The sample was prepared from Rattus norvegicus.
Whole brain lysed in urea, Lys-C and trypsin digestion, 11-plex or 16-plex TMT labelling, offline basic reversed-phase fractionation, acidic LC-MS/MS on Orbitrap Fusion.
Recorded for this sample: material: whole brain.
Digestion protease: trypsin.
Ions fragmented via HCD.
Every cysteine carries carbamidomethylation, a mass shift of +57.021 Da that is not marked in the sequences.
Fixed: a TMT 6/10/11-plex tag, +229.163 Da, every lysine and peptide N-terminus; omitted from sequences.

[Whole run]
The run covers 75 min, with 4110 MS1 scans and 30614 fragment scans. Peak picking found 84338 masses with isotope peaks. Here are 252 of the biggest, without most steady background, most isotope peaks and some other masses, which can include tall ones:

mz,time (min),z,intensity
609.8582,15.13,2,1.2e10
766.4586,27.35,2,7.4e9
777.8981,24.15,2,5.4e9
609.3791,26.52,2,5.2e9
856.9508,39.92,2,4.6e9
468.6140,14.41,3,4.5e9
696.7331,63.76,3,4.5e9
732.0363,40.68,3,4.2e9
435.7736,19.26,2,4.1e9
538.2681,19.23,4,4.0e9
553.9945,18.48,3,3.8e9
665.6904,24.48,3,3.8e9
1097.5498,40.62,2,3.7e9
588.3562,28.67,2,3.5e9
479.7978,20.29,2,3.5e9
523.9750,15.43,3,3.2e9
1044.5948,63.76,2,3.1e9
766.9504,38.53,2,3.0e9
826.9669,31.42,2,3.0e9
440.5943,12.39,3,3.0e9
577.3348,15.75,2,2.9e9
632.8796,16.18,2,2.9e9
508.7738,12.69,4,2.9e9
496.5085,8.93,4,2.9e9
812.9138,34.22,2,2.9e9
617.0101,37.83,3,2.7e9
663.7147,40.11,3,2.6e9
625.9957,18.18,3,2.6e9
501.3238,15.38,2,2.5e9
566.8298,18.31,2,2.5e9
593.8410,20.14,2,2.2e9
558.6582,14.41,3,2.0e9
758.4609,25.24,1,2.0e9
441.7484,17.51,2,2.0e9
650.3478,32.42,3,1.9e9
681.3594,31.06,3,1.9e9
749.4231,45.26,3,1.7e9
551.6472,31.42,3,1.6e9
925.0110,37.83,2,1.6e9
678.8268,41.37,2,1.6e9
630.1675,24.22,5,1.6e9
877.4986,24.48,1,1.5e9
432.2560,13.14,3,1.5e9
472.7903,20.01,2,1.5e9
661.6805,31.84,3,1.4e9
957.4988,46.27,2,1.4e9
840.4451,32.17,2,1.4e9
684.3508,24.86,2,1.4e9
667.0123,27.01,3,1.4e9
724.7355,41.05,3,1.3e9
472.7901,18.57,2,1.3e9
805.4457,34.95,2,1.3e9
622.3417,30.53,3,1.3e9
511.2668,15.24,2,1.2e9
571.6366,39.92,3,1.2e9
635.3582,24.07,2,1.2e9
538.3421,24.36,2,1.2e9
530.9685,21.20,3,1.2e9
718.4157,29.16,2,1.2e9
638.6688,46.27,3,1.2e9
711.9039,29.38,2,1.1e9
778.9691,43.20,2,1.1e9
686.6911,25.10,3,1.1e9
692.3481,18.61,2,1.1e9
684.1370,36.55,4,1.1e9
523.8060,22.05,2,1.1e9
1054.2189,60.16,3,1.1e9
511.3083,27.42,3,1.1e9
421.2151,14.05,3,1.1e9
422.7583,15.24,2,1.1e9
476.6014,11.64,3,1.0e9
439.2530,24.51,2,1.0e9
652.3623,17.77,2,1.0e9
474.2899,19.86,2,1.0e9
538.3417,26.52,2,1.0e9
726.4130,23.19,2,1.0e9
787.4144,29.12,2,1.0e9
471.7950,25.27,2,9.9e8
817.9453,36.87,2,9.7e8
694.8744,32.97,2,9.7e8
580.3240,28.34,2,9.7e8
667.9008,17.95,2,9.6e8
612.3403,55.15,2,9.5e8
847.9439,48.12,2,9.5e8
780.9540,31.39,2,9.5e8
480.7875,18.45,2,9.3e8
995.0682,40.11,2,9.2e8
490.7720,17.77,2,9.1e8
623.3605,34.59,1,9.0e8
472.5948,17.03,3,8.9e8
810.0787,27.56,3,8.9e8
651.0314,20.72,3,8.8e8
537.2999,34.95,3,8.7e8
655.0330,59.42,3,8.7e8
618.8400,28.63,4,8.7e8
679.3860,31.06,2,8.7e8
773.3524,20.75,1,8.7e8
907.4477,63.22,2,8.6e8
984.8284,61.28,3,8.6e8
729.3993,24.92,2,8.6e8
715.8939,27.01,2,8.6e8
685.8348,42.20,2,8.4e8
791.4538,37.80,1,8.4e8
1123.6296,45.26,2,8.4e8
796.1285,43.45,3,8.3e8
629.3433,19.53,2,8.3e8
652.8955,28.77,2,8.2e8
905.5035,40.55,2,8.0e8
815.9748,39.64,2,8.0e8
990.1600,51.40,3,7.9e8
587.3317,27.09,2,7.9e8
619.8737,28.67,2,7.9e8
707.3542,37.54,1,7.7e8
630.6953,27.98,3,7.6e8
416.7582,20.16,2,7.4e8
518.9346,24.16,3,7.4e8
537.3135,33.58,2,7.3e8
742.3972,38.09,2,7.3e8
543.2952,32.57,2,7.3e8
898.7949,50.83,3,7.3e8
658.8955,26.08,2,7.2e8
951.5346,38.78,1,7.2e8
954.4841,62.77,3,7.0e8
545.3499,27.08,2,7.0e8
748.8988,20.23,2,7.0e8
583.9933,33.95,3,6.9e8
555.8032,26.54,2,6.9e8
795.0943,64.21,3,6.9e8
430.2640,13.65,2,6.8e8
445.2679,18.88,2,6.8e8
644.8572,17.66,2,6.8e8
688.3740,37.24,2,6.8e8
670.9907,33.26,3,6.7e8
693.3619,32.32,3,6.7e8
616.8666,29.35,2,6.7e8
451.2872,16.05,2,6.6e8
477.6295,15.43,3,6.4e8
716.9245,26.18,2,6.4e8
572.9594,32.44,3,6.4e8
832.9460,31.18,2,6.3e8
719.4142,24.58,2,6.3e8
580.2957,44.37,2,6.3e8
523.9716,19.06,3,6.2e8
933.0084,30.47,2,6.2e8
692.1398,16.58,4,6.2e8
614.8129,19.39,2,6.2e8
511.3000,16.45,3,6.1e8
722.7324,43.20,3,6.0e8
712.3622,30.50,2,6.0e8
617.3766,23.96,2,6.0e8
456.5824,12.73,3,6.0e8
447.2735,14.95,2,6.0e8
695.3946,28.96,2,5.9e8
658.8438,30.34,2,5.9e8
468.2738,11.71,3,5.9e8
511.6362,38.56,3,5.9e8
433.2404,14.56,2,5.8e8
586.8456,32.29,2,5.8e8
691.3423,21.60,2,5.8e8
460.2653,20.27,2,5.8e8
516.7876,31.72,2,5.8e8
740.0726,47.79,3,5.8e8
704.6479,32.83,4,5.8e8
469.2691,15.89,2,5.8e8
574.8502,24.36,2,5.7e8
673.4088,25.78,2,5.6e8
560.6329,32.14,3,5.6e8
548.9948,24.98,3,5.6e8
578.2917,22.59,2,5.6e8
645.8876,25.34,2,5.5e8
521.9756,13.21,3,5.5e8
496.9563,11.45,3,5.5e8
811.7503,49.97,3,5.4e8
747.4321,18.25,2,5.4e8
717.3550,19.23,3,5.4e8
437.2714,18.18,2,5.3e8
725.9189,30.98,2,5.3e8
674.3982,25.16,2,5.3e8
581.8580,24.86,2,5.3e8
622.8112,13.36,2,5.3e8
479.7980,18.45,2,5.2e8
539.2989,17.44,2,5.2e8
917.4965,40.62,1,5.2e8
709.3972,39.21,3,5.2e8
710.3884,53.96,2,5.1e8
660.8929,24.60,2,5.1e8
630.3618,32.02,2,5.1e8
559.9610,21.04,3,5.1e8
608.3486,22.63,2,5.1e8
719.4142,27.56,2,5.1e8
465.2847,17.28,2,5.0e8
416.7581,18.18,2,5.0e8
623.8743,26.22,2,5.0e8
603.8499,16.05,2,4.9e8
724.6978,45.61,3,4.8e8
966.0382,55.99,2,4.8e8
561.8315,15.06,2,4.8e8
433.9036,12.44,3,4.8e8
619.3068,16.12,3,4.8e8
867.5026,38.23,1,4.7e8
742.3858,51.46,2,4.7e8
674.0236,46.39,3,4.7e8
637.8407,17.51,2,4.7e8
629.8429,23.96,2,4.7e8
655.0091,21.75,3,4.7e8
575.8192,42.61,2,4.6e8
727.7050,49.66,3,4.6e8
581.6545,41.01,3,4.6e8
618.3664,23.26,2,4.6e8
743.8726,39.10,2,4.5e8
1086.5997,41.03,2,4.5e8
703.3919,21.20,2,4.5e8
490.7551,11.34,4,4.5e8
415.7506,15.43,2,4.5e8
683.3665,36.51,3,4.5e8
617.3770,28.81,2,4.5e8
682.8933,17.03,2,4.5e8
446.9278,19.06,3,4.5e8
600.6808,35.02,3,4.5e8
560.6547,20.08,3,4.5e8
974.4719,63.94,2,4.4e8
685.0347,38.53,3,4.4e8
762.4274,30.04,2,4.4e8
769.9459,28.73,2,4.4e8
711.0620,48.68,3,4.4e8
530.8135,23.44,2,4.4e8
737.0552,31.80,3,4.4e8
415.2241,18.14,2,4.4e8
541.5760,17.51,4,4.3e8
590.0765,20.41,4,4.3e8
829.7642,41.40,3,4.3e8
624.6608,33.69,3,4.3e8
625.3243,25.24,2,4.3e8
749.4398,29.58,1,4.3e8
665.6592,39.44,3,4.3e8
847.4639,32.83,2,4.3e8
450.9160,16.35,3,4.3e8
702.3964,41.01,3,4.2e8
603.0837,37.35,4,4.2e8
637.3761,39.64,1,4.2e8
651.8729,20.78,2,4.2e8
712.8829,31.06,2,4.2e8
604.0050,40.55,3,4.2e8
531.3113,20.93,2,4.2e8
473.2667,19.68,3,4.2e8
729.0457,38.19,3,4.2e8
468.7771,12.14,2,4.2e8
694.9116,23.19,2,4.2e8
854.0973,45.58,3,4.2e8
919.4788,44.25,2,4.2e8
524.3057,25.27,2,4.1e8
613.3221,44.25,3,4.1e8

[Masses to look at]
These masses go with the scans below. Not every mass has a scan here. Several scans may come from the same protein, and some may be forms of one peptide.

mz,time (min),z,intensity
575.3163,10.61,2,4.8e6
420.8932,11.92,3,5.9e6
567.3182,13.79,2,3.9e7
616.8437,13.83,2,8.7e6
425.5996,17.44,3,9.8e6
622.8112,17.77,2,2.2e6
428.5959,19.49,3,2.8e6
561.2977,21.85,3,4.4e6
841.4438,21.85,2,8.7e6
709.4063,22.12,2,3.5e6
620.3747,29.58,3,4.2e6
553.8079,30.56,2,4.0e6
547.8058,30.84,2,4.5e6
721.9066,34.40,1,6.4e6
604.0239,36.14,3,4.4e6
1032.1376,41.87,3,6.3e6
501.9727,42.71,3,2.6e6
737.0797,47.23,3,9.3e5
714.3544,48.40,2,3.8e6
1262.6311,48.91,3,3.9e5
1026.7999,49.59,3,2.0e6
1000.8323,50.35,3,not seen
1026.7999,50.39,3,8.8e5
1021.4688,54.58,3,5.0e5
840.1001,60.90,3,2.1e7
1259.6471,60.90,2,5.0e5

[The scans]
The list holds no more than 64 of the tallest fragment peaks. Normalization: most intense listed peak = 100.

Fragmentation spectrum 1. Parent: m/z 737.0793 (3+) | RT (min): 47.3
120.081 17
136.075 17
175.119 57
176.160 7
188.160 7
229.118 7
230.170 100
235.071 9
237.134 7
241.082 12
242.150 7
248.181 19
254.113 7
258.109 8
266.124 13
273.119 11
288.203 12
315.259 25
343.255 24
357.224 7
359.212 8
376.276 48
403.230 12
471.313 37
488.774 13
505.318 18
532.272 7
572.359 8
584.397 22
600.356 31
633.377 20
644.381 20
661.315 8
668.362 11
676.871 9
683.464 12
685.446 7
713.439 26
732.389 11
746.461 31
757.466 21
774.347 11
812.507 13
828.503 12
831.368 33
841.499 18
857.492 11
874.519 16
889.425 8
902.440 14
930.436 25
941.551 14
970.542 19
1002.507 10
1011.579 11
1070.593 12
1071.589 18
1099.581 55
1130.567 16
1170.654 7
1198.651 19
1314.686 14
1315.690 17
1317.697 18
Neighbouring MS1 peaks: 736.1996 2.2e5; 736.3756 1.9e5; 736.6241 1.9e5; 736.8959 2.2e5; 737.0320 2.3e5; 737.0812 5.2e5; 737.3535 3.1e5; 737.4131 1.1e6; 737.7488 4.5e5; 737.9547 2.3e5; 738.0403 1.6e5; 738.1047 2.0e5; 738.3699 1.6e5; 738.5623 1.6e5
Fragment assignments:
230.170  tag ion
315.259  a1
343.255  b1
376.276  y1
471.313  b2
505.318  y2
572.359  a3
600.356  b3
633.377  y3
668.362  b9²⁺
685.446  a4
713.439  b4
732.389  b10²⁺
746.461  y4
841.499  b5
857.492  y5-NH3
874.519  y5
970.542  b6
1011.579  y6
1071.589  a7
1099.581  b7
1170.654  a8
1198.651  b8
1317.697  b9-H2O
Possible identities:
1. IQELQEEVHQLQEK	99%
Protein: Centrosomal protein 135 (Cep135, D3ZI35)
Likely also present: IQLVEEELDR [z=2] - y1 175.119, y3 403.230, y4 532.272, b3 584.397, y5 661.315, b4 683.464, b5 812.507, y7 889.425, b6 941.551, y8 1002.507, b7 1070.593, y9 1130.567

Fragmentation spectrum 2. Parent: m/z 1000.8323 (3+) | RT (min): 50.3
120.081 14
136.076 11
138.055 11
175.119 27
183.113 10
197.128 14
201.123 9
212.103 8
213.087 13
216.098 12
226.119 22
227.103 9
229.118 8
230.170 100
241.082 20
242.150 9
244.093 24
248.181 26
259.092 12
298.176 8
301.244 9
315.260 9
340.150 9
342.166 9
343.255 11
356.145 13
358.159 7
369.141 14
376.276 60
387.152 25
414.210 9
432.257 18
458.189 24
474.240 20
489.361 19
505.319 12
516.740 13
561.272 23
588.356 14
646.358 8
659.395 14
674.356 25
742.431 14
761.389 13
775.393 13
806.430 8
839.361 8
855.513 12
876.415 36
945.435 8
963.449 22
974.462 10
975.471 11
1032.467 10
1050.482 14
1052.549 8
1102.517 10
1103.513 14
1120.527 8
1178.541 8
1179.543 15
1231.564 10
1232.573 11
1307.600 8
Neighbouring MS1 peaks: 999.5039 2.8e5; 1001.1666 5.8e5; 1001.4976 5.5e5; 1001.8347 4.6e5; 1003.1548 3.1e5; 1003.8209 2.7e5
Fragment assignments:
230.170  tag ion
340.150  internal VEE-H2O
358.159  internal VEE
376.276  y1
474.240  b2
505.319  y2
561.272  b3
588.356  y3-CH4SO
646.358  a4
659.395  y4-CH4SO
674.356  b4
761.389  b5
806.430  y5-CH4SO
876.415  b6
945.435  b7-H2O
963.449  b7
1032.467  b8-H2O
1050.482  b8
1178.541  b9
Possible identities:
1. EDSLSDSSQQLQVEELLM(+15.99)AM(+15.99)EK	90%
Protein: ELKS/Rab6-interacting/CAST family member 1 (Erc1, Q811U3)

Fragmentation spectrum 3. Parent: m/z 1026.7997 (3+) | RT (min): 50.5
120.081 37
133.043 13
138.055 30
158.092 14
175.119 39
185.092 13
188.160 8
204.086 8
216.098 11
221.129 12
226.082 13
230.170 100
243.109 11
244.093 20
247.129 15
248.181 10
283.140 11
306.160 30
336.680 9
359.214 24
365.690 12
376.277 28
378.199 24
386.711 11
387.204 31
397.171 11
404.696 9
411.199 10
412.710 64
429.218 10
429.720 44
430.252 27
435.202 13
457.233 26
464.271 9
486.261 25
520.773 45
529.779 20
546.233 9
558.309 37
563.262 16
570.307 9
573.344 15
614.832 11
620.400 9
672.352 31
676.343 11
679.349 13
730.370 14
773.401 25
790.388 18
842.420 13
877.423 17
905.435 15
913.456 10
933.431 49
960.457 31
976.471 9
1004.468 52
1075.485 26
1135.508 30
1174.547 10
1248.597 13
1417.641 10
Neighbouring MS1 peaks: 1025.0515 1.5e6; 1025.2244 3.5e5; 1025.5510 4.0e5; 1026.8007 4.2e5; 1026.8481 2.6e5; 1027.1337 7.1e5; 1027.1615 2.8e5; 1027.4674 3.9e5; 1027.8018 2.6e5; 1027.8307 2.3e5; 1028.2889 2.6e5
Fragment assignments:
120.081  Imm-F
133.043  Imm-C(cam)
158.092  y1-NH3
175.119  y1
230.170  tag ion
306.160  y2
359.214  b1
430.252  b2
435.202  y3
546.233  y4-NH3
558.309  b3
563.262  y4
672.352  b4
676.343  y5
773.401  b5
790.388  y6
877.423  y7
905.435  a6
933.431  b6
960.457  y8-CH4SO
976.471  a7
1004.468  b7
1075.485  y9-CH4SO
1135.508  b8
1174.547  y10-CH4SO
1248.597  b9
1417.641  y12-CH4SO
Possible identities:
1. EAQNTCAMLTTFNEVDM(+15.99)SNIQEMR	99%
Protein: Dihydrolipoyllysine-residue succinyltransferase component of 2-oxoglutarate dehydrogenase complex, mitochondrial (Dlst, Q01205)

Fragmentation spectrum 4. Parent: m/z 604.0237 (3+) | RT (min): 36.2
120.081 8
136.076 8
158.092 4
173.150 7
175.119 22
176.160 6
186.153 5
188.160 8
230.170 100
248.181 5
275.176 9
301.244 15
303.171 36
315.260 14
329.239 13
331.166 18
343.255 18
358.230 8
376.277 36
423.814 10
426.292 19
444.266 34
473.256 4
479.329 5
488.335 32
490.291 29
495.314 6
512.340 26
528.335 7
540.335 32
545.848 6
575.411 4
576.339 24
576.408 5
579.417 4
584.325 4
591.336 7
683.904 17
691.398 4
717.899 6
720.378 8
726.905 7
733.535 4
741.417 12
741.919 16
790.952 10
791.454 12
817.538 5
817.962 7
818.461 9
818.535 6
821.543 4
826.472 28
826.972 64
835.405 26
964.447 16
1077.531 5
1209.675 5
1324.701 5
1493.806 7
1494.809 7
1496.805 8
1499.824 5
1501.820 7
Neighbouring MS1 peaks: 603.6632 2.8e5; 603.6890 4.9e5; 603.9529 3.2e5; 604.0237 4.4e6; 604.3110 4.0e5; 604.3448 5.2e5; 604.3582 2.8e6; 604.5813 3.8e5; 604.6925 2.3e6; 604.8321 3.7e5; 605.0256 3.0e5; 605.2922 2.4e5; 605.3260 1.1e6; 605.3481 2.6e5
Fragment assignments:
120.081  Imm-F
230.170  tag ion
301.244  a1
329.239  b1
376.277  y1
423.814  y3²⁺
444.266  b2
479.329  y4-H2O²⁺
488.335  y4²⁺
545.848  y5²⁺
591.336  b3
683.904  y7²⁺
717.899  b8²⁺
720.378  b4
733.535  y2
741.417  y8²⁺
741.919  y8²⁺+i
835.405  b5
964.447  b6
1077.531  b7
Possible identities:
1. VDFEDEIKK	99%
Protein: WD repeat-containing protein 48 (Wdr48, A6I3Y0)

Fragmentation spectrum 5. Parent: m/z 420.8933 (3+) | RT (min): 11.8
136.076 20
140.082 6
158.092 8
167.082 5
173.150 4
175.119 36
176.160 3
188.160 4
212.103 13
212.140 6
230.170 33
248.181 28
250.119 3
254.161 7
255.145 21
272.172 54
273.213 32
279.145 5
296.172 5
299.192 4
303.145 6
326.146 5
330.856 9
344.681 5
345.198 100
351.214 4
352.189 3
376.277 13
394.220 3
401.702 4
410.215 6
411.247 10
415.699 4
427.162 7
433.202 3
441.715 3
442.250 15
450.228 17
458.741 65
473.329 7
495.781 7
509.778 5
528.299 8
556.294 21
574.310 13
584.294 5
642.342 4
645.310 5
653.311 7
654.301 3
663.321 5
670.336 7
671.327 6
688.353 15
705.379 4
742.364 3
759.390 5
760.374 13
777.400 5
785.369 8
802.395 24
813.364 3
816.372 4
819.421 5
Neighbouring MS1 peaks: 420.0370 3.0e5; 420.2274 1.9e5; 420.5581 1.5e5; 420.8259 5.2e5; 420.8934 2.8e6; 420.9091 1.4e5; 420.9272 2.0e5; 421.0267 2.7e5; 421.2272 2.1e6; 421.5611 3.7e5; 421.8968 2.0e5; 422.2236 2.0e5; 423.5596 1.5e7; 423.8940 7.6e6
Fragment assignments:
136.076  Imm-Y
158.092  y1-NH3
175.119  y1
212.103  internal PN
230.170  tag ion
254.161  y2-H2O
255.145  y2-NH3
272.172  y2
296.172  y4²⁺
326.146  internal PNN
344.681  y5-NH3²⁺
345.198  b1
401.702  y6-NH3²⁺
410.215  y6²⁺
411.247  y3-NH3
442.250  b2
450.228  y7-NH3²⁺
458.741  y7²⁺
528.299  a3
556.294  b3
574.310  y4-NH3
642.342  a4
645.310  internal PNNYR
653.311  b4-NH3
670.336  b4
688.353  y5-NH3
705.379  y5
742.364  internal PNNYRP
802.395  y6-NH3
816.372  b5-NH3
819.421  y6
Possible identities:
1. DPNNYRPR	99%
Protein: ATP-binding cassette sub-family E member 1 (Abce1, A6IYH8)

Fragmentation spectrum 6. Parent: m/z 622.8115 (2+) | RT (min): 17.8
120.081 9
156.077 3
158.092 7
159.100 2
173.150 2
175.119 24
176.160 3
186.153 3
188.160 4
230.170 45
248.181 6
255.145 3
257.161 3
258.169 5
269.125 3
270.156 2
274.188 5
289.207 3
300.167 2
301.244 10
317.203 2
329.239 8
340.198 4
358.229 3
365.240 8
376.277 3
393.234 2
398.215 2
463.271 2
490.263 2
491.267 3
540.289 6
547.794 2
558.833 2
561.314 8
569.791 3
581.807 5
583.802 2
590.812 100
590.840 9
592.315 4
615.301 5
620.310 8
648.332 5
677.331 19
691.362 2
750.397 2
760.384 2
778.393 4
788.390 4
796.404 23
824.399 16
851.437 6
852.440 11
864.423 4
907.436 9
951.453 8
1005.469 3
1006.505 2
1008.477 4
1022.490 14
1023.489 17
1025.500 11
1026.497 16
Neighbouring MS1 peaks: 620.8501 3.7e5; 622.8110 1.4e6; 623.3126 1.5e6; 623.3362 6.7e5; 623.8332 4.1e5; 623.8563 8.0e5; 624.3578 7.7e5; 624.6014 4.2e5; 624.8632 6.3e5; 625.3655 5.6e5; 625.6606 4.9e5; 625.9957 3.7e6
Fragment assignments:
120.081  Imm-F
158.092  y1-NH3
175.119  y1
230.170  tag ion
257.161  y2-NH3
274.188  y2
289.207  a1
317.203  b1
463.271  a3
491.267  b3
561.314  y5-CH4SO
590.812  prec-CH4SO²⁺
592.315  a4
620.310  b4
677.331  b5
796.404  a6
824.399  b6
864.423  y8-CH4SO
907.436  b7-CH4SO
1006.505  b8-CH4SO
Possible identities:
1. SSSEGFM(+15.99)VR	99%
Protein: Cordon-bleu WH2 repeat protein-like 1 (Cobll1, A0ABK0LX00)

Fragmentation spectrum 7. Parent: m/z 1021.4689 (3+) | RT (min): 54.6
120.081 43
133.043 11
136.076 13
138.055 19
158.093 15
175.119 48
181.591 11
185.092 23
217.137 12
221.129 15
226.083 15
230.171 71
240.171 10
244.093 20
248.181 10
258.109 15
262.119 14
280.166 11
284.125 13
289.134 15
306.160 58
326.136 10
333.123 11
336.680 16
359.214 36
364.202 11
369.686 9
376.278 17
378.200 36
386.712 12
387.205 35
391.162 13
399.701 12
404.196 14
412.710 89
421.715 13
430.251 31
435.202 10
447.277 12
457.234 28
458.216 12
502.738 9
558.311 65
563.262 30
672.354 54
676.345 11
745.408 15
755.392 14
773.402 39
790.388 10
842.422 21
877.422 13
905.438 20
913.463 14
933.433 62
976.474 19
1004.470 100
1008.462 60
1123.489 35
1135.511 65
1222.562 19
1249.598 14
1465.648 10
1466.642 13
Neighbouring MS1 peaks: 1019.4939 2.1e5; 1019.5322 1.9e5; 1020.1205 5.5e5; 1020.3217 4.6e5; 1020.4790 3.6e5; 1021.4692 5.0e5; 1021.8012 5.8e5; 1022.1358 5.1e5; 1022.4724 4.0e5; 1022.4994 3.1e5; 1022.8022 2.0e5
Against scan 3, this peptide measures about 15.99 Da lighter. Shared peaks include scan 3's b8, y1, y2, y3, y4, y5, y6 and y7.
Fragment assignments:
120.081  Imm-F
133.043  Imm-C(cam)
158.093  y1-NH3
175.119  y1
226.083  internal NE-H2O
230.171  tag ion
244.093  internal NE
258.109  internal QE
262.119  internal FN
289.134  y2-NH3
306.160  y2
333.123  internal TCA
359.214  b1
391.162  internal FNE
430.251  b2
435.202  y3
558.311  b3
563.262  y4
672.354  b4
676.345  y5
745.408  a5
755.392  b5-H2O
773.402  b5
790.388  y6
877.422  y7
905.438  a6
933.433  b6
976.474  a7
1004.470  b7
1008.462  y8
1123.489  y9
1135.511  b8
1222.562  y10
1465.648  y12
1466.642  y12+i
Possible identities:
1. EAQNTCAMLTTFNEVDMSNIQEMR	99%
Protein: Dihydrolipoyllysine-residue succinyltransferase component of 2-oxoglutarate dehydrogenase complex, mitochondrial (Dlst, Q01205)

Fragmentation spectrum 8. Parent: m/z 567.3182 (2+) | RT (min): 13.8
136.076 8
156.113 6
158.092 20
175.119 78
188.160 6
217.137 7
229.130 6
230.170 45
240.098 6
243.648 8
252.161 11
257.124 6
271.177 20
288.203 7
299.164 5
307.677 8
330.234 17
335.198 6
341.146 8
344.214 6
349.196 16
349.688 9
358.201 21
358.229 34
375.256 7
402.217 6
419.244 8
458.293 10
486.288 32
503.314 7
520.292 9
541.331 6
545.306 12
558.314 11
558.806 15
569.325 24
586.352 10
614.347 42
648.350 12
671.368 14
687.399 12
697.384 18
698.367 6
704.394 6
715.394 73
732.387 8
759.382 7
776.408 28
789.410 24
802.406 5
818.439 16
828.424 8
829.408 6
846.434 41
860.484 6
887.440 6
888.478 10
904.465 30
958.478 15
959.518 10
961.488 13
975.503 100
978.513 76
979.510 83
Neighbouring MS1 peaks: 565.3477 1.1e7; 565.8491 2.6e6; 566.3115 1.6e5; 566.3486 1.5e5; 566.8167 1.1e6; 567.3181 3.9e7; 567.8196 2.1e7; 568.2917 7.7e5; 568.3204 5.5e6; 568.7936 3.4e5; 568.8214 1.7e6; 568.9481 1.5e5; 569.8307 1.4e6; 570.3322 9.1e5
Fragment assignments:
158.092  y1-NH3
175.119  y1
229.130  internal QQ-CO
230.170  tag ion
257.124  internal QQ
271.177  y2-NH3
288.203  y2
330.234  a1
358.229  b1
402.217  y3-NH3
419.244  y3
458.293  a2
486.288  b2
520.292  y4
558.314  prec-H2O²⁺
558.806  prec-NH3²⁺
586.352  a3
614.347  b3
648.350  y5
687.399  a4
697.384  b4-H2O
698.367  b4-NH3
715.394  b4
759.382  y6-NH3
776.408  y6
818.439  a5
828.424  b5-H2O
829.408  b5-NH3
846.434  b5
959.518  b6
Possible identities:
1. QQQTMLR	99%
Protein: Phosphofurin acidic cluster sorting protein 1 (Pacs1, O88588)

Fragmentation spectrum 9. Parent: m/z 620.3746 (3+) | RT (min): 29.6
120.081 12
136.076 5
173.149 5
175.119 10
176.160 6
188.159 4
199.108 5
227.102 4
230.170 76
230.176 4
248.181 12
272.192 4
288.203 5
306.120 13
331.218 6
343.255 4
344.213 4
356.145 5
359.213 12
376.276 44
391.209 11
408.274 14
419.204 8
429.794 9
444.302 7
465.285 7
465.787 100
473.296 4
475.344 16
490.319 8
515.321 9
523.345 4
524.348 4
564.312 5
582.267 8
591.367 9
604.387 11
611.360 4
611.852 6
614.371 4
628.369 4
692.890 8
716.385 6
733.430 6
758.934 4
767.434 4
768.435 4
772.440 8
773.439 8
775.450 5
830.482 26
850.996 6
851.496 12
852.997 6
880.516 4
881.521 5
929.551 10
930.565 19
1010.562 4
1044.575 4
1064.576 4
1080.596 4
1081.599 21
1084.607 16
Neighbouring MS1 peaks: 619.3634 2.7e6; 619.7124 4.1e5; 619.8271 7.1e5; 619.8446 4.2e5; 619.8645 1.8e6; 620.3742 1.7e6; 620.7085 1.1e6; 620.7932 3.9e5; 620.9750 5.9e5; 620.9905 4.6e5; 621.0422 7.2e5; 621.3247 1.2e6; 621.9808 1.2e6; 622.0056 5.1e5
Fragment assignments:
199.108  internal PE-CO
227.102  internal PE
230.170  tag ion
343.255  b1
356.145  internal PEE
376.276  y1
408.274  b3²⁺
465.787  b4²⁺
473.296  internal KD
475.344  y2
515.321  b5²⁺
604.387  y3
614.371  prec-H2O³⁺
628.369  b7²⁺
692.890  b8²⁺
733.430  y4
758.934  y9²⁺
830.482  y5
929.551  y6
930.565  b4
1044.575  y7
Possible identities:
1. LKDDVPEEVK	99%
Protein: Mitochondrial tRNA methylthiotransferase CDK5RAP1 (Cdk5rap1, Q9JLH6)

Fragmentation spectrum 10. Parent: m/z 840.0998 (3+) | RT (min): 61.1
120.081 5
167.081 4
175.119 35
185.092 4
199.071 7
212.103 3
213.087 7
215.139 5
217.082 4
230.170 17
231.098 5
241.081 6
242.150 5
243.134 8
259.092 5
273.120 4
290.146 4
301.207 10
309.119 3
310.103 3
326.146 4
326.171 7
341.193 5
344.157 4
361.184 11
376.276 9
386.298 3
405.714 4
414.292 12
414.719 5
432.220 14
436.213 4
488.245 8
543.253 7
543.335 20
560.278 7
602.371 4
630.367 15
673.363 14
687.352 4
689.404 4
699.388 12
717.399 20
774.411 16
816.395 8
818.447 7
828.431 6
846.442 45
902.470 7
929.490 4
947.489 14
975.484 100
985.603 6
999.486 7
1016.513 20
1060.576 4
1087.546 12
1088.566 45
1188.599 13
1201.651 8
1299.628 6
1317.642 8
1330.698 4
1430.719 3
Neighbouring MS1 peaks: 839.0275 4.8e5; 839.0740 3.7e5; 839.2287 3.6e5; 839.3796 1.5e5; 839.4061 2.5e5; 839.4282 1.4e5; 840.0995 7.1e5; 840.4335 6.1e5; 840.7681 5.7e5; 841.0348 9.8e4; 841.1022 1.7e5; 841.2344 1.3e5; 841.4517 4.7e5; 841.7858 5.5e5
Fragment assignments:
175.119  y1
199.071  internal ES-H2O
213.087  internal ET-H2O
215.139  internal TL
217.082  internal ES
230.170  tag ion
231.098  internal ET
241.081  internal EE-H2O
242.150  internal LQ
243.134  internal LE
259.092  internal EE
273.120  y2-NH3
290.146  y2
301.207  b1
344.157  y3-NH3
361.184  y3
386.298  a2
414.292  b2
432.220  y4
543.253  y5-NH3
543.335  b3
560.278  y5
602.371  a4
630.367  b4
673.363  y6
689.404  a5
699.388  b5-H2O
717.399  b5
774.411  y7
818.447  a6
828.431  b6-H2O
846.442  b6
902.470  y8
947.489  a7
975.484  b7
999.486  y9-NH3
1016.513  y9
1060.576  a8
1087.546  y10
1088.566  b8
1188.599  y11
1201.651  b9
1299.628  y12-H2O
1317.642  y12
1330.698  b10
1430.719  y13
Possible identities:
1. ALESSEELLETANQTLQAADR	99%
Protein: Fibronectin type III and SPRY domain-containing protein 1 (Fsd1, A0A9K3Y875)

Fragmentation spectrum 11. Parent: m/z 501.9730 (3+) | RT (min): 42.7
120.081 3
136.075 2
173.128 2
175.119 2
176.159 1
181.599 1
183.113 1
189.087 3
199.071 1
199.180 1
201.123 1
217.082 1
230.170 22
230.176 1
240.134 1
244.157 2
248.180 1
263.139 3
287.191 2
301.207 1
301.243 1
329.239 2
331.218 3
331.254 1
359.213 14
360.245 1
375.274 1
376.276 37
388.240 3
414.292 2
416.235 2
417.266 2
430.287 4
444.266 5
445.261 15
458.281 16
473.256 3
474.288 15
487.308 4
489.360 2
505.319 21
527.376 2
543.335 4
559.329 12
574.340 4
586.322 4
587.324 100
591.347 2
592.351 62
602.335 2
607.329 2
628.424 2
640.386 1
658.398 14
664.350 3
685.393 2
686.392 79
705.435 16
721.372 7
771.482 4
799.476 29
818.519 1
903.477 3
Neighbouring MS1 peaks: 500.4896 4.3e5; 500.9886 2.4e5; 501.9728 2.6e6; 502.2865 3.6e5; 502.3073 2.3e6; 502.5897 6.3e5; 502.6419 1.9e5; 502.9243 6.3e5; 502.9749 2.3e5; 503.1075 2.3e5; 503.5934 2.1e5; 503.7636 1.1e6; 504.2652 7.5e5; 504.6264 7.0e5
Fragment assignments:
173.128  internal LS-CO
183.113  internal LS-H2O
189.087  internal SE-CO
199.071  internal SE-H2O
201.123  internal LS
217.082  internal SE
230.170  tag ion
244.157  y2-H2O²⁺
301.243  a1
329.239  b1
376.276  y1
444.266  b2
474.288  y6²⁺
487.308  y2-H2O
505.319  y2
574.340  y3-H2O
592.351  y3
658.398  a4
686.392  b4
705.435  y4
771.482  a5
799.476  b5
818.519  y5
Possible identities:
1. VDLEILSEK	40%
2. VDLIELSEK	35%
Two adjacent residues could be the other way round.

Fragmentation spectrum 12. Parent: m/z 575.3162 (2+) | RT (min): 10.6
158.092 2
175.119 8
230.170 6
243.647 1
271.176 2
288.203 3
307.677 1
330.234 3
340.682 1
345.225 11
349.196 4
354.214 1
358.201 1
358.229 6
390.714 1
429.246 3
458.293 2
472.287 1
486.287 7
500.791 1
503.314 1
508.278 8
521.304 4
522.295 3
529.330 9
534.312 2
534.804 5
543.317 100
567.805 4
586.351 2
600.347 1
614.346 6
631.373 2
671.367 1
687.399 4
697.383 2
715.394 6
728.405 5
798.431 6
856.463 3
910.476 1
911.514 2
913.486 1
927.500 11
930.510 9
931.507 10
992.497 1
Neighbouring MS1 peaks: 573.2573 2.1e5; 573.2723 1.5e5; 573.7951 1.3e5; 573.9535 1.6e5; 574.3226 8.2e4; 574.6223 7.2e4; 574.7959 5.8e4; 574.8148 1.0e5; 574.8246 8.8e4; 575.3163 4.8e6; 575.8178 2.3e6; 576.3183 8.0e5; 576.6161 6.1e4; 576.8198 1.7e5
Relative to scan 8, this peptide measures about 16.00 Da heavier. Shared peaks include that scan's b1, b2, b3, b4, y1 and y2.
Fragment assignments:
158.092  y1-NH3
175.119  y1
230.170  tag ion
271.176  y2-NH3
288.203  y2
330.234  a1
358.229  b1
458.293  a2
472.287  y4-CH4SO
486.287  b2
543.317  prec-CH4SO²⁺
586.351  a3
600.347  y5-CH4SO
614.346  b3
687.399  a4
697.383  b4-H2O
715.394  b4
728.405  y6-CH4SO
798.431  b5-CH4SO
911.514  b6-CH4SO
Possible identities:
1. QQQTM(+15.99)LR	99%
Protein: Phosphofurin acidic cluster sorting protein 1 (Pacs1, O88588)

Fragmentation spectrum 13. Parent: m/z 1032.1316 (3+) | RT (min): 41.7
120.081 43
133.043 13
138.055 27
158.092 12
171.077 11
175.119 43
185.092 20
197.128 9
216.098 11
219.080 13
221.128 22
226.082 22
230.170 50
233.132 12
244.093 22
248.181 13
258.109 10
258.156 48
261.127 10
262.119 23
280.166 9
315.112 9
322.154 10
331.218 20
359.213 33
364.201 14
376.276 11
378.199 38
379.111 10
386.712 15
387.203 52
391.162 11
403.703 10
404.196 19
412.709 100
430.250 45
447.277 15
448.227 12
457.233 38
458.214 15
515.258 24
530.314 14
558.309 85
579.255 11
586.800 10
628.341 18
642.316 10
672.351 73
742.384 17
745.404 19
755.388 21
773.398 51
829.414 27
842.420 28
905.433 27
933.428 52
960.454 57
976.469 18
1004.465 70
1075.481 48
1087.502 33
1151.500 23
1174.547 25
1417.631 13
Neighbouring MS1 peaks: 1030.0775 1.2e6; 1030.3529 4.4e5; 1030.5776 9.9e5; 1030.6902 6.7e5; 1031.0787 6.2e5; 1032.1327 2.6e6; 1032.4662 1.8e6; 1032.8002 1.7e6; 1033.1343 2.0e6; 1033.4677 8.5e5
Compared with scan 3, this peptide measures about 16.00 Da heavier. Recurring here: that scan's b1, b2, b3, b4, b5, b6, b7 and y1. Moved by the same mass: scan 3's b8 to 1151.500, y2 to 322.154, y4 to 579.255.
Fragment assignments:
120.081  Imm-F
133.043  Imm-C(cam)
158.092  y1-NH3
175.119  y1
230.170  tag ion
258.156  y2-CH4SO
322.154  y2
331.218  a1
359.213  b1
379.111  internal CAM(+15.99)
391.162  internal FNE
430.250  b2
515.258  y4-CH4SO
530.314  a3
558.309  b3
579.255  y4
628.341  y5-CH4SO
672.351  b4
742.384  y6-CH4SO
745.404  a5
755.388  b5-H2O
773.398  b5
829.414  y7-CH4SO
905.433  a6
933.428  b6
960.454  y8-CH4SO
976.469  a7
1004.465  b7
1075.481  y9-CH4SO
1087.502  b8-CH4SO
1151.500  b8
1174.547  y10-CH4SO
1417.631  y12-CH4SO
Possible identities:
1. EAQNTCAM(+15.99)LTTFNEVDMSNIQEM(+15.99)R	70%
2. EAQNTCAMLTTFNEVDM(+15.99)SNIQEM(+15.99)R	10%
3. EAQNTCAM(+15.99)LTTFNEVDM(+15.99)SNIQEMR	10%
The fragments leave the site open.
Protein: Dihydrolipoyllysine-residue succinyltransferase component of 2-oxoglutarate dehydrogenase complex, mitochondrial (Dlst, Q01205)

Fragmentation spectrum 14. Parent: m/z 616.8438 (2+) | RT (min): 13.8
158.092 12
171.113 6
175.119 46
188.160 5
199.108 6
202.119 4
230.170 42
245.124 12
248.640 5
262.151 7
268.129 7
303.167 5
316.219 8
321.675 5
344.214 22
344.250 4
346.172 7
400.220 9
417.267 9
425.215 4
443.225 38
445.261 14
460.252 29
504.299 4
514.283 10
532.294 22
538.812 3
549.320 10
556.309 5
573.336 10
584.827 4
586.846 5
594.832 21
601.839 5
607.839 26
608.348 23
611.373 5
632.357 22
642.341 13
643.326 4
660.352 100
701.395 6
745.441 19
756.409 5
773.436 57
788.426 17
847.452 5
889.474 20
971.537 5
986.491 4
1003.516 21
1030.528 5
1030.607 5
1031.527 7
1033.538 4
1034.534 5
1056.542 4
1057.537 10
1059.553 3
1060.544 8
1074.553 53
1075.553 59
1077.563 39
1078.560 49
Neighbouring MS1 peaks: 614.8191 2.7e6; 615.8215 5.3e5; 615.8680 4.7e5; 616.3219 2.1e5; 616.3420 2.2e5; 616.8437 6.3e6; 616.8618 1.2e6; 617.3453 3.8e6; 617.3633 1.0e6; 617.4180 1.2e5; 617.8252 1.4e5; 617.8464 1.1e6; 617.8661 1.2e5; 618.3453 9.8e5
Fragment assignments:
158.092  y1-NH3
171.113  internal PT-CO
175.119  y1
199.108  internal PT
230.170  tag ion
245.124  y2-NH3
262.151  y2
316.219  a1
344.214  b1
346.172  y3-NH3
417.267  a2
443.225  y4-NH3
445.261  b2
460.252  y4
504.299  a3
514.283  b3-H2O
532.294  b3
556.309  y5-NH3
573.336  y5
607.839  prec-H2O²⁺
632.357  a4
642.341  b4-H2O
643.326  b4-NH3
660.352  b4
701.395  y6
745.441  a5
756.409  b5-NH3
773.436  b5
788.426  y7
889.474  y8
971.537  b7
Possible identities:
1. NTSQLPTSR	99%
Protein: Melanoma-associated antigen E1 (Magee1, A1A5P9)

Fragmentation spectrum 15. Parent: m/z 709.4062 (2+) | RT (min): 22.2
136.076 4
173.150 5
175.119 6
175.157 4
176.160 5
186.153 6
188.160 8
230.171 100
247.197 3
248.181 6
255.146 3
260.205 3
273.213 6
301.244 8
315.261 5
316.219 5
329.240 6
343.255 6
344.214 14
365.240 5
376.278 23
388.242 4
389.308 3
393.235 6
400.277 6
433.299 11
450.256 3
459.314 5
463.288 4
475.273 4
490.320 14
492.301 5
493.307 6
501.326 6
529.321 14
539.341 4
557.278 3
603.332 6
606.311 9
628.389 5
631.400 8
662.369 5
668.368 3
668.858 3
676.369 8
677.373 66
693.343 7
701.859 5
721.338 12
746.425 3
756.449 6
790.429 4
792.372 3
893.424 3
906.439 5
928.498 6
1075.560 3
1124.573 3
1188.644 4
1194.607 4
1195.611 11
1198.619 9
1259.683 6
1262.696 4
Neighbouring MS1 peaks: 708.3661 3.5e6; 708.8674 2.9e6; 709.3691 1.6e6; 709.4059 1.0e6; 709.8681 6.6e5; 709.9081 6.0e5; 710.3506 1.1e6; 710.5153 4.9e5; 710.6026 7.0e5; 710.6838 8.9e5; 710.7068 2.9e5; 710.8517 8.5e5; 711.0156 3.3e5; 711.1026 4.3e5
Fragment assignments:
230.171  tag ion
315.261  a1
343.255  b1
376.278  y1
400.277  b2
490.320  y2
501.326  a3
529.321  b3
628.389  b4
662.369  y4
756.449  b5
790.429  y5
928.498  b7
1075.560  y8
Possible identities:
1. LGEVQGDNK	99%
Protein: Coiled-coil domain containing 149 (Ccdc149, A0A8I6ARX4)
Likely also present: NFDDATM(+15.99)K [z=2] - b3 606.311, b4 721.338, b5 792.372, b6 893.424

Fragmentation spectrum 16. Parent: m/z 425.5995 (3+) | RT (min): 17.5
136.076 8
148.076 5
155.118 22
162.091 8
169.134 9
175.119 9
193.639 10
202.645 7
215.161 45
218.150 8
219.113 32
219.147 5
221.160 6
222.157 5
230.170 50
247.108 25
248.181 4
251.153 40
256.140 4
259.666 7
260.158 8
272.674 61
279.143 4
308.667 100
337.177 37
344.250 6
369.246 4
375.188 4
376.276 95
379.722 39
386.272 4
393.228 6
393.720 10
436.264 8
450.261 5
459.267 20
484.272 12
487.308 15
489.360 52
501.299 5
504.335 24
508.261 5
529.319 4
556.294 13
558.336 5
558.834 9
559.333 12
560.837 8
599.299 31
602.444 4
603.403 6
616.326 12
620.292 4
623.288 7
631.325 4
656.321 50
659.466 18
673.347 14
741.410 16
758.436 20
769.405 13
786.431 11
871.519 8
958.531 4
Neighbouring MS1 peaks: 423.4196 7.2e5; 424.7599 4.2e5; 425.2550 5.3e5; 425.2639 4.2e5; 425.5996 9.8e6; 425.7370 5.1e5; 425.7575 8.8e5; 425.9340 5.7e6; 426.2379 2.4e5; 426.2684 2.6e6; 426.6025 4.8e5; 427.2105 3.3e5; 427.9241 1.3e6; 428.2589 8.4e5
Fragment assignments:
193.639  b1²⁺
230.170  tag ion
251.153  b2²⁺
308.667  b3²⁺
337.177  b4²⁺
376.276  y1
386.272  b1
393.720  b5²⁺
450.261  b6²⁺
484.272  b2-NH3
489.360  y2
501.299  b2
599.299  b3-NH3
602.444  y3
616.326  b3
656.321  b4-NH3
659.466  y4
673.347  b4
758.436  a5
769.405  b5-NH3
786.431  b5
Possible identities:
1. RDDGIIK	99%
Protein: Lipid droplet-associated hydrolase (Ldah, Q5HZX7)

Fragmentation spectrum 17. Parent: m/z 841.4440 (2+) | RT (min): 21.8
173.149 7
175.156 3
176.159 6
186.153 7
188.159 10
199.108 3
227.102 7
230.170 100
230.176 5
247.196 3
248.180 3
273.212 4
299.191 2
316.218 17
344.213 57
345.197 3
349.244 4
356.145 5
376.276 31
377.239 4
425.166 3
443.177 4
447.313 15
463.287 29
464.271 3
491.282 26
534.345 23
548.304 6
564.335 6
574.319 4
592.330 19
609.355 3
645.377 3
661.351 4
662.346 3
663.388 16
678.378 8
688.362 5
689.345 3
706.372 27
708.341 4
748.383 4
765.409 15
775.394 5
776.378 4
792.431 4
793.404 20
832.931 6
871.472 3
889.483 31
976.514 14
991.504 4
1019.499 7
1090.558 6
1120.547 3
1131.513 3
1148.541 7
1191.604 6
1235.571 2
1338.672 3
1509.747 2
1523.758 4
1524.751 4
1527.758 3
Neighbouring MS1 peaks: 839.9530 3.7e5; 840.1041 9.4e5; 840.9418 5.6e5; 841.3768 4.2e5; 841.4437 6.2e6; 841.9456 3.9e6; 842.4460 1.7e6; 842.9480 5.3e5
Fragment assignments:
199.108  internal PE-CO
227.102  internal PE
230.170  tag ion
316.218  a1
344.213  b1
356.145  internal PEE
376.276  y1
443.177  internal SPEE
447.313  y2
463.287  a2
491.282  b2
534.345  y3
564.335  a3
574.319  b3-H2O
592.330  b3
645.377  y4-H2O
663.388  y4
678.378  a4
688.362  b4-H2O
689.345  b4-NH3
706.372  b4
765.409  a5
775.394  b5-H2O
776.378  b5-NH3
792.431  y5
793.404  b5
832.931  prec-NH3²⁺
871.472  y6-H2O
889.483  y6
976.514  y7
991.504  a7
1019.499  b7
1090.558  y8
1120.547  a8
1131.513  b8-NH3
1148.541  b8
1191.604  y9
1235.571  b9
1338.672  y10
Possible identities:
1. NFTNSPEESAK	99%
Protein: Protein IMPACT (Impact, Q5GFD9)

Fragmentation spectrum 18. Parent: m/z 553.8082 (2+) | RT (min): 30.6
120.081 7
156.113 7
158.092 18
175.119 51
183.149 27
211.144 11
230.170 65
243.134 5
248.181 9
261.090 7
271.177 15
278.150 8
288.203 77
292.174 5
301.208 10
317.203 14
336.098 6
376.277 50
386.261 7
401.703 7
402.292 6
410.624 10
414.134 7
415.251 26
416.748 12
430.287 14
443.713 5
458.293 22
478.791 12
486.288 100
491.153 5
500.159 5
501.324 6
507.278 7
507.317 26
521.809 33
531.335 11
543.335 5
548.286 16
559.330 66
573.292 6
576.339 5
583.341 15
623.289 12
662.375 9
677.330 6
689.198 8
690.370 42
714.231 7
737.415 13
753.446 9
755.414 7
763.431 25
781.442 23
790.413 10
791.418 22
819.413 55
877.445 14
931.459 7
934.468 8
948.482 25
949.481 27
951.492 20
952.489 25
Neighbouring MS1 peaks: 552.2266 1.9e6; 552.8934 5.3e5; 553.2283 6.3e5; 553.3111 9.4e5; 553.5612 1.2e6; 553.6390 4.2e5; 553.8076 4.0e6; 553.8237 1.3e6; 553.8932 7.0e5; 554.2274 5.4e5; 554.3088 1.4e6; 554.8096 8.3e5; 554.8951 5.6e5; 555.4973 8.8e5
Fragment assignments:
158.092  y1-NH3
175.119  y1
230.170  tag ion
271.177  y2-NH3
288.203  y2
317.203  b1
402.292  a2
430.287  b2
531.335  a3
548.286  y4
559.330  b3
662.375  a4
677.330  y5
690.370  b4
790.413  y6
791.418  a5
819.413  b5
Possible identities:
1. SLEMELR	70%
2. SIEMELR	15%
Mass alone cannot separate the I and L versions.
Protein: Gasdermin domain containing 1 (Predicted), isoform CRA_a (Gsdmd, A6HS22)

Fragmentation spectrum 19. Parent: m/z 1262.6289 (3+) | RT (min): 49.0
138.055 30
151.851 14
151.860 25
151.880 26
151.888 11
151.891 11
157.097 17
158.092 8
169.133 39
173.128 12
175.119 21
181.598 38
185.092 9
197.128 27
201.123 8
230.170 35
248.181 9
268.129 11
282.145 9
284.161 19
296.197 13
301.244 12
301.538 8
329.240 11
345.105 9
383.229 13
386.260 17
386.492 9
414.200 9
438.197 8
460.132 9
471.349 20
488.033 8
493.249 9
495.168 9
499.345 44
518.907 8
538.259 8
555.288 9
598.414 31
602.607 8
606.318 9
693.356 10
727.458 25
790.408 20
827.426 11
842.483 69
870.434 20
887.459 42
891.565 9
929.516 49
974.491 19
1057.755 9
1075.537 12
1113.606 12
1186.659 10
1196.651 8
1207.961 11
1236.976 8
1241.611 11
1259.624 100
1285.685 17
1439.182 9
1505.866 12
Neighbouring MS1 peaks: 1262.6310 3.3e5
Fragment assignments:
157.097  internal SP-CO
158.092  y1-NH3
169.133  internal PV-CO
173.128  internal SL-CO
175.119  y1
185.092  internal SP
197.128  internal PV
201.123  internal SL
230.170  tag ion
282.145  internal SPP
284.161  internal SPV
296.197  internal PVV
301.244  a1
329.240  b1
345.105  internal GDGD
383.229  internal SPVV
386.260  b2
414.200  internal PSTAG
471.349  a3
499.345  b3
598.414  b4
606.318  y6
693.356  y7
727.458  b5
790.408  y8
842.483  b6
870.434  y9-NH3
887.459  y9
929.516  b7
974.491  y10
1075.537  y11
1113.606  b9
1241.611  y13-H2O
1259.624  y13
1285.685  b11
Possible identities:
1. VGLVEDSPSTAGDGDDSPVVSLTVPSTSPPSSSGLSR	90%
Protein: Phosphofurin acidic cluster sorting protein 1 (Pacs1, O88588)

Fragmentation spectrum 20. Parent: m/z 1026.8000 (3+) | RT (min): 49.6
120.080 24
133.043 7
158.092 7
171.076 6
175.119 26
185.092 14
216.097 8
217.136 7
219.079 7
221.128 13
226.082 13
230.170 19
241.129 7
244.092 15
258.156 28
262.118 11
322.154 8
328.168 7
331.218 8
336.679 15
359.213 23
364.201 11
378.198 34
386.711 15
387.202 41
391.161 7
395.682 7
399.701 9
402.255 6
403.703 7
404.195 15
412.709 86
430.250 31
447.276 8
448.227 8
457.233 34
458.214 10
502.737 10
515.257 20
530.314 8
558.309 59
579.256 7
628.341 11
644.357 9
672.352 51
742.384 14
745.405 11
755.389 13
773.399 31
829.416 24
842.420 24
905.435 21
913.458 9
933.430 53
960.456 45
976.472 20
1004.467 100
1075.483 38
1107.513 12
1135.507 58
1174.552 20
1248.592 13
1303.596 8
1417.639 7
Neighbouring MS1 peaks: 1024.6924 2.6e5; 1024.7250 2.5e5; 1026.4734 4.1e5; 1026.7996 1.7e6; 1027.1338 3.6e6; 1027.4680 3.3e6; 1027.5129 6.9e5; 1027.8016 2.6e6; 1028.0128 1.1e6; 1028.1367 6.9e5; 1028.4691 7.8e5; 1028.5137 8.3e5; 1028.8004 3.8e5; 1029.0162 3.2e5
The same precursor as scan 3. A modification may sit on another residue here, which would move the fragments between the two sites. Shared peaks include scan 3's b3, b4, b5, b6, b7, b8, b9 and y1.
Fragment assignments:
120.080  Imm-F
133.043  Imm-C(cam)
158.092  y1-NH3
175.119  y1
216.097  internal NT
219.079  internal MS
226.082  internal NE-H2O
230.170  tag ion
244.092  internal NE
258.156  y2-CH4SO
262.118  internal FN
322.154  y2
331.218  a1
359.213  b1
391.161  internal FNE
402.255  a2
430.250  b2
515.257  y4-CH4SO
530.314  a3
558.309  b3
579.256  y4
628.341  y5-CH4SO
644.357  a4
672.352  b4
742.384  y6-CH4SO
745.405  a5
755.389  b5-H2O
773.399  b5
829.416  y7-CH4SO
905.435  a6
933.430  b6
960.456  y8-CH4SO
976.472  a7
1004.467  b7
1075.483  y9-CH4SO
1107.513  a8
1135.507  b8
1174.552  y10-CH4SO
1248.592  b9
1303.596  y11-CH4SO
1417.639  y12-CH4SO
Possible identities:
1. EAQNTCAMLTTFNEVDMSNIQEM(+15.99)R	95%
Protein: Dihydrolipoyllysine-residue succinyltransferase component of 2-oxoglutarate dehydrogenase complex, mitochondrial (Dlst, Q01205)

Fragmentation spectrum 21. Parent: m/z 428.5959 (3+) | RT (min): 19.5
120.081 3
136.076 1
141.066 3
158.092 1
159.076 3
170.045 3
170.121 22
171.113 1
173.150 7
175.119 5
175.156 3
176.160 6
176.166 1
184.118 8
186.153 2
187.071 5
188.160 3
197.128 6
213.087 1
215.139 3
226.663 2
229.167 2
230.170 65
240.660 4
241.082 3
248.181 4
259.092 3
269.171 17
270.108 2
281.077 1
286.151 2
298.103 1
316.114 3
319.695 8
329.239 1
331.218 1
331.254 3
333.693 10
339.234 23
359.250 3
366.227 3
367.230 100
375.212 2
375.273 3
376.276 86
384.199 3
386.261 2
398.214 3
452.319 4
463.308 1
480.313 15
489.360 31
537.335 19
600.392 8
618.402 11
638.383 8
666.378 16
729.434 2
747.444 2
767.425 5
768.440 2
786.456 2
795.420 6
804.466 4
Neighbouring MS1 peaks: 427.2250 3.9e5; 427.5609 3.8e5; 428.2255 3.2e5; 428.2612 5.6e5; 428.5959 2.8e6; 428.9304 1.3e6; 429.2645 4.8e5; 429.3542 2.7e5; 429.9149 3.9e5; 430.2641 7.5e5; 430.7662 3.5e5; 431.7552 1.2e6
Fragment assignments:
159.076  internal GE-CO
171.113  internal LG
184.118  b1²⁺
187.071  internal GE
230.170  tag ion
240.660  b2²⁺
241.082  internal EE-H2O
259.092  internal EE
269.171  b3²⁺
298.103  internal GEE-H2O
316.114  internal GEE
333.693  b4²⁺
339.234  a1
359.250  y1-NH3
367.230  b1
376.276  y1
398.214  b5²⁺
452.319  a2
480.313  b2
489.360  y2
537.335  b3
600.392  y3-H2O
618.402  y3
638.383  a4
666.378  b4
729.434  y4-H2O
747.444  y4
767.425  a5
786.456  y5-H2O
795.420  b5
804.466  y5
Possible identities:
1. HLGEEIK	99%
Protein: Coiled-coil domain containing 149 (Ccdc149, A0A8I6ARX4)

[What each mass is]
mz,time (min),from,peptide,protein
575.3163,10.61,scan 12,QQQTM(+15.99)LR,Pacs1
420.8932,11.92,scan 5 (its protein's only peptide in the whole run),DPNNYRPR,Abce1 (rests on one peptide)
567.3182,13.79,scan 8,QQQTMLR,Pacs1
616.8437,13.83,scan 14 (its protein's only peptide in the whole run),NTSQLPTSR,Magee1 (rests on one peptide)
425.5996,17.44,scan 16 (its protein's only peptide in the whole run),RDDGIIK,Ldah (rests on one peptide)
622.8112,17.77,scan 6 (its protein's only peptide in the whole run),SSSEGFM(+15.99)VR,Cobll1 (rests on one peptide)
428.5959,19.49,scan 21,HLGEEIK,Ccdc149
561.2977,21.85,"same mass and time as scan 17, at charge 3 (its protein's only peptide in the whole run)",NFTNSPEESAK,Impact (rests on one peptide)
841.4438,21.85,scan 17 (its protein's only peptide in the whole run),NFTNSPEESAK,Impact (rests on one peptide)
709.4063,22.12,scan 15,LGEVQGDNK,Ccdc149
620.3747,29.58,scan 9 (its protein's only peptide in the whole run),LKDDVPEEVK,Cdk5rap1 (rests on one peptide)
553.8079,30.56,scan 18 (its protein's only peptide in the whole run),SLEMELR (I or L uncertain),Gsdmd (rests on one peptide)
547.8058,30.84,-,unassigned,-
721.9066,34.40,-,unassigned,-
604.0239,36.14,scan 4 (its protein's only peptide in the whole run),VDFEDEIKK,Wdr48 (rests on one peptide)
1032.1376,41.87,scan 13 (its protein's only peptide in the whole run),EAQNTCAM(+15.99)LTTFNEVDMSNIQEM(+15.99)R (site uncertain),Dlst (rests on one peptide)
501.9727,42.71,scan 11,VDLEILSEK (only a guess),-
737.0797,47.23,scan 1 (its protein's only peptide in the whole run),IQELQEEVHQLQEK,Cep135 (rests on one peptide)
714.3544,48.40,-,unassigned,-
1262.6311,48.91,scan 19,VGLVEDSPSTAGDGDDSPVVSLTVPSTSPPSSSGLSR,Pacs1
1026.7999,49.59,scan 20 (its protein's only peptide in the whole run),EAQNTCAMLTTFNEVDMSNIQEM(+15.99)R,Dlst (rests on one peptide)
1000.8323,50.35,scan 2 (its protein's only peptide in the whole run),EDSLSDSSQQLQVEELLM(+15.99)AM(+15.99)EK,Erc1 (rests on one peptide)
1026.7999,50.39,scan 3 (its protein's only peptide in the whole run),EAQNTCAMLTTFNEVDM(+15.99)SNIQEMR,Dlst (rests on one peptide)
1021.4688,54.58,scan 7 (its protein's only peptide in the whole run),EAQNTCAMLTTFNEVDMSNIQEMR,Dlst (rests on one peptide)
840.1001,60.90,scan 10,ALESSEELLETANQTLQAADR,Fsd1
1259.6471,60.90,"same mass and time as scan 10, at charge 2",ALESSEELLETANQTLQAADR,Fsd1

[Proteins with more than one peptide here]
- Scans 8, 12 and 19: 2 peptides of Phosphofurin acidic cluster sorting protein 1 (Pacs1, O88588). These scans cover residues 752-788 and 917-923 of its 961 residues.
- Scans 15 and 21: 2 peptides of Coiled-coil domain containing 149 (Ccdc149, A0A8I6ARX4). These scans cover residues 118-124 and 130-138 of its 543 residues.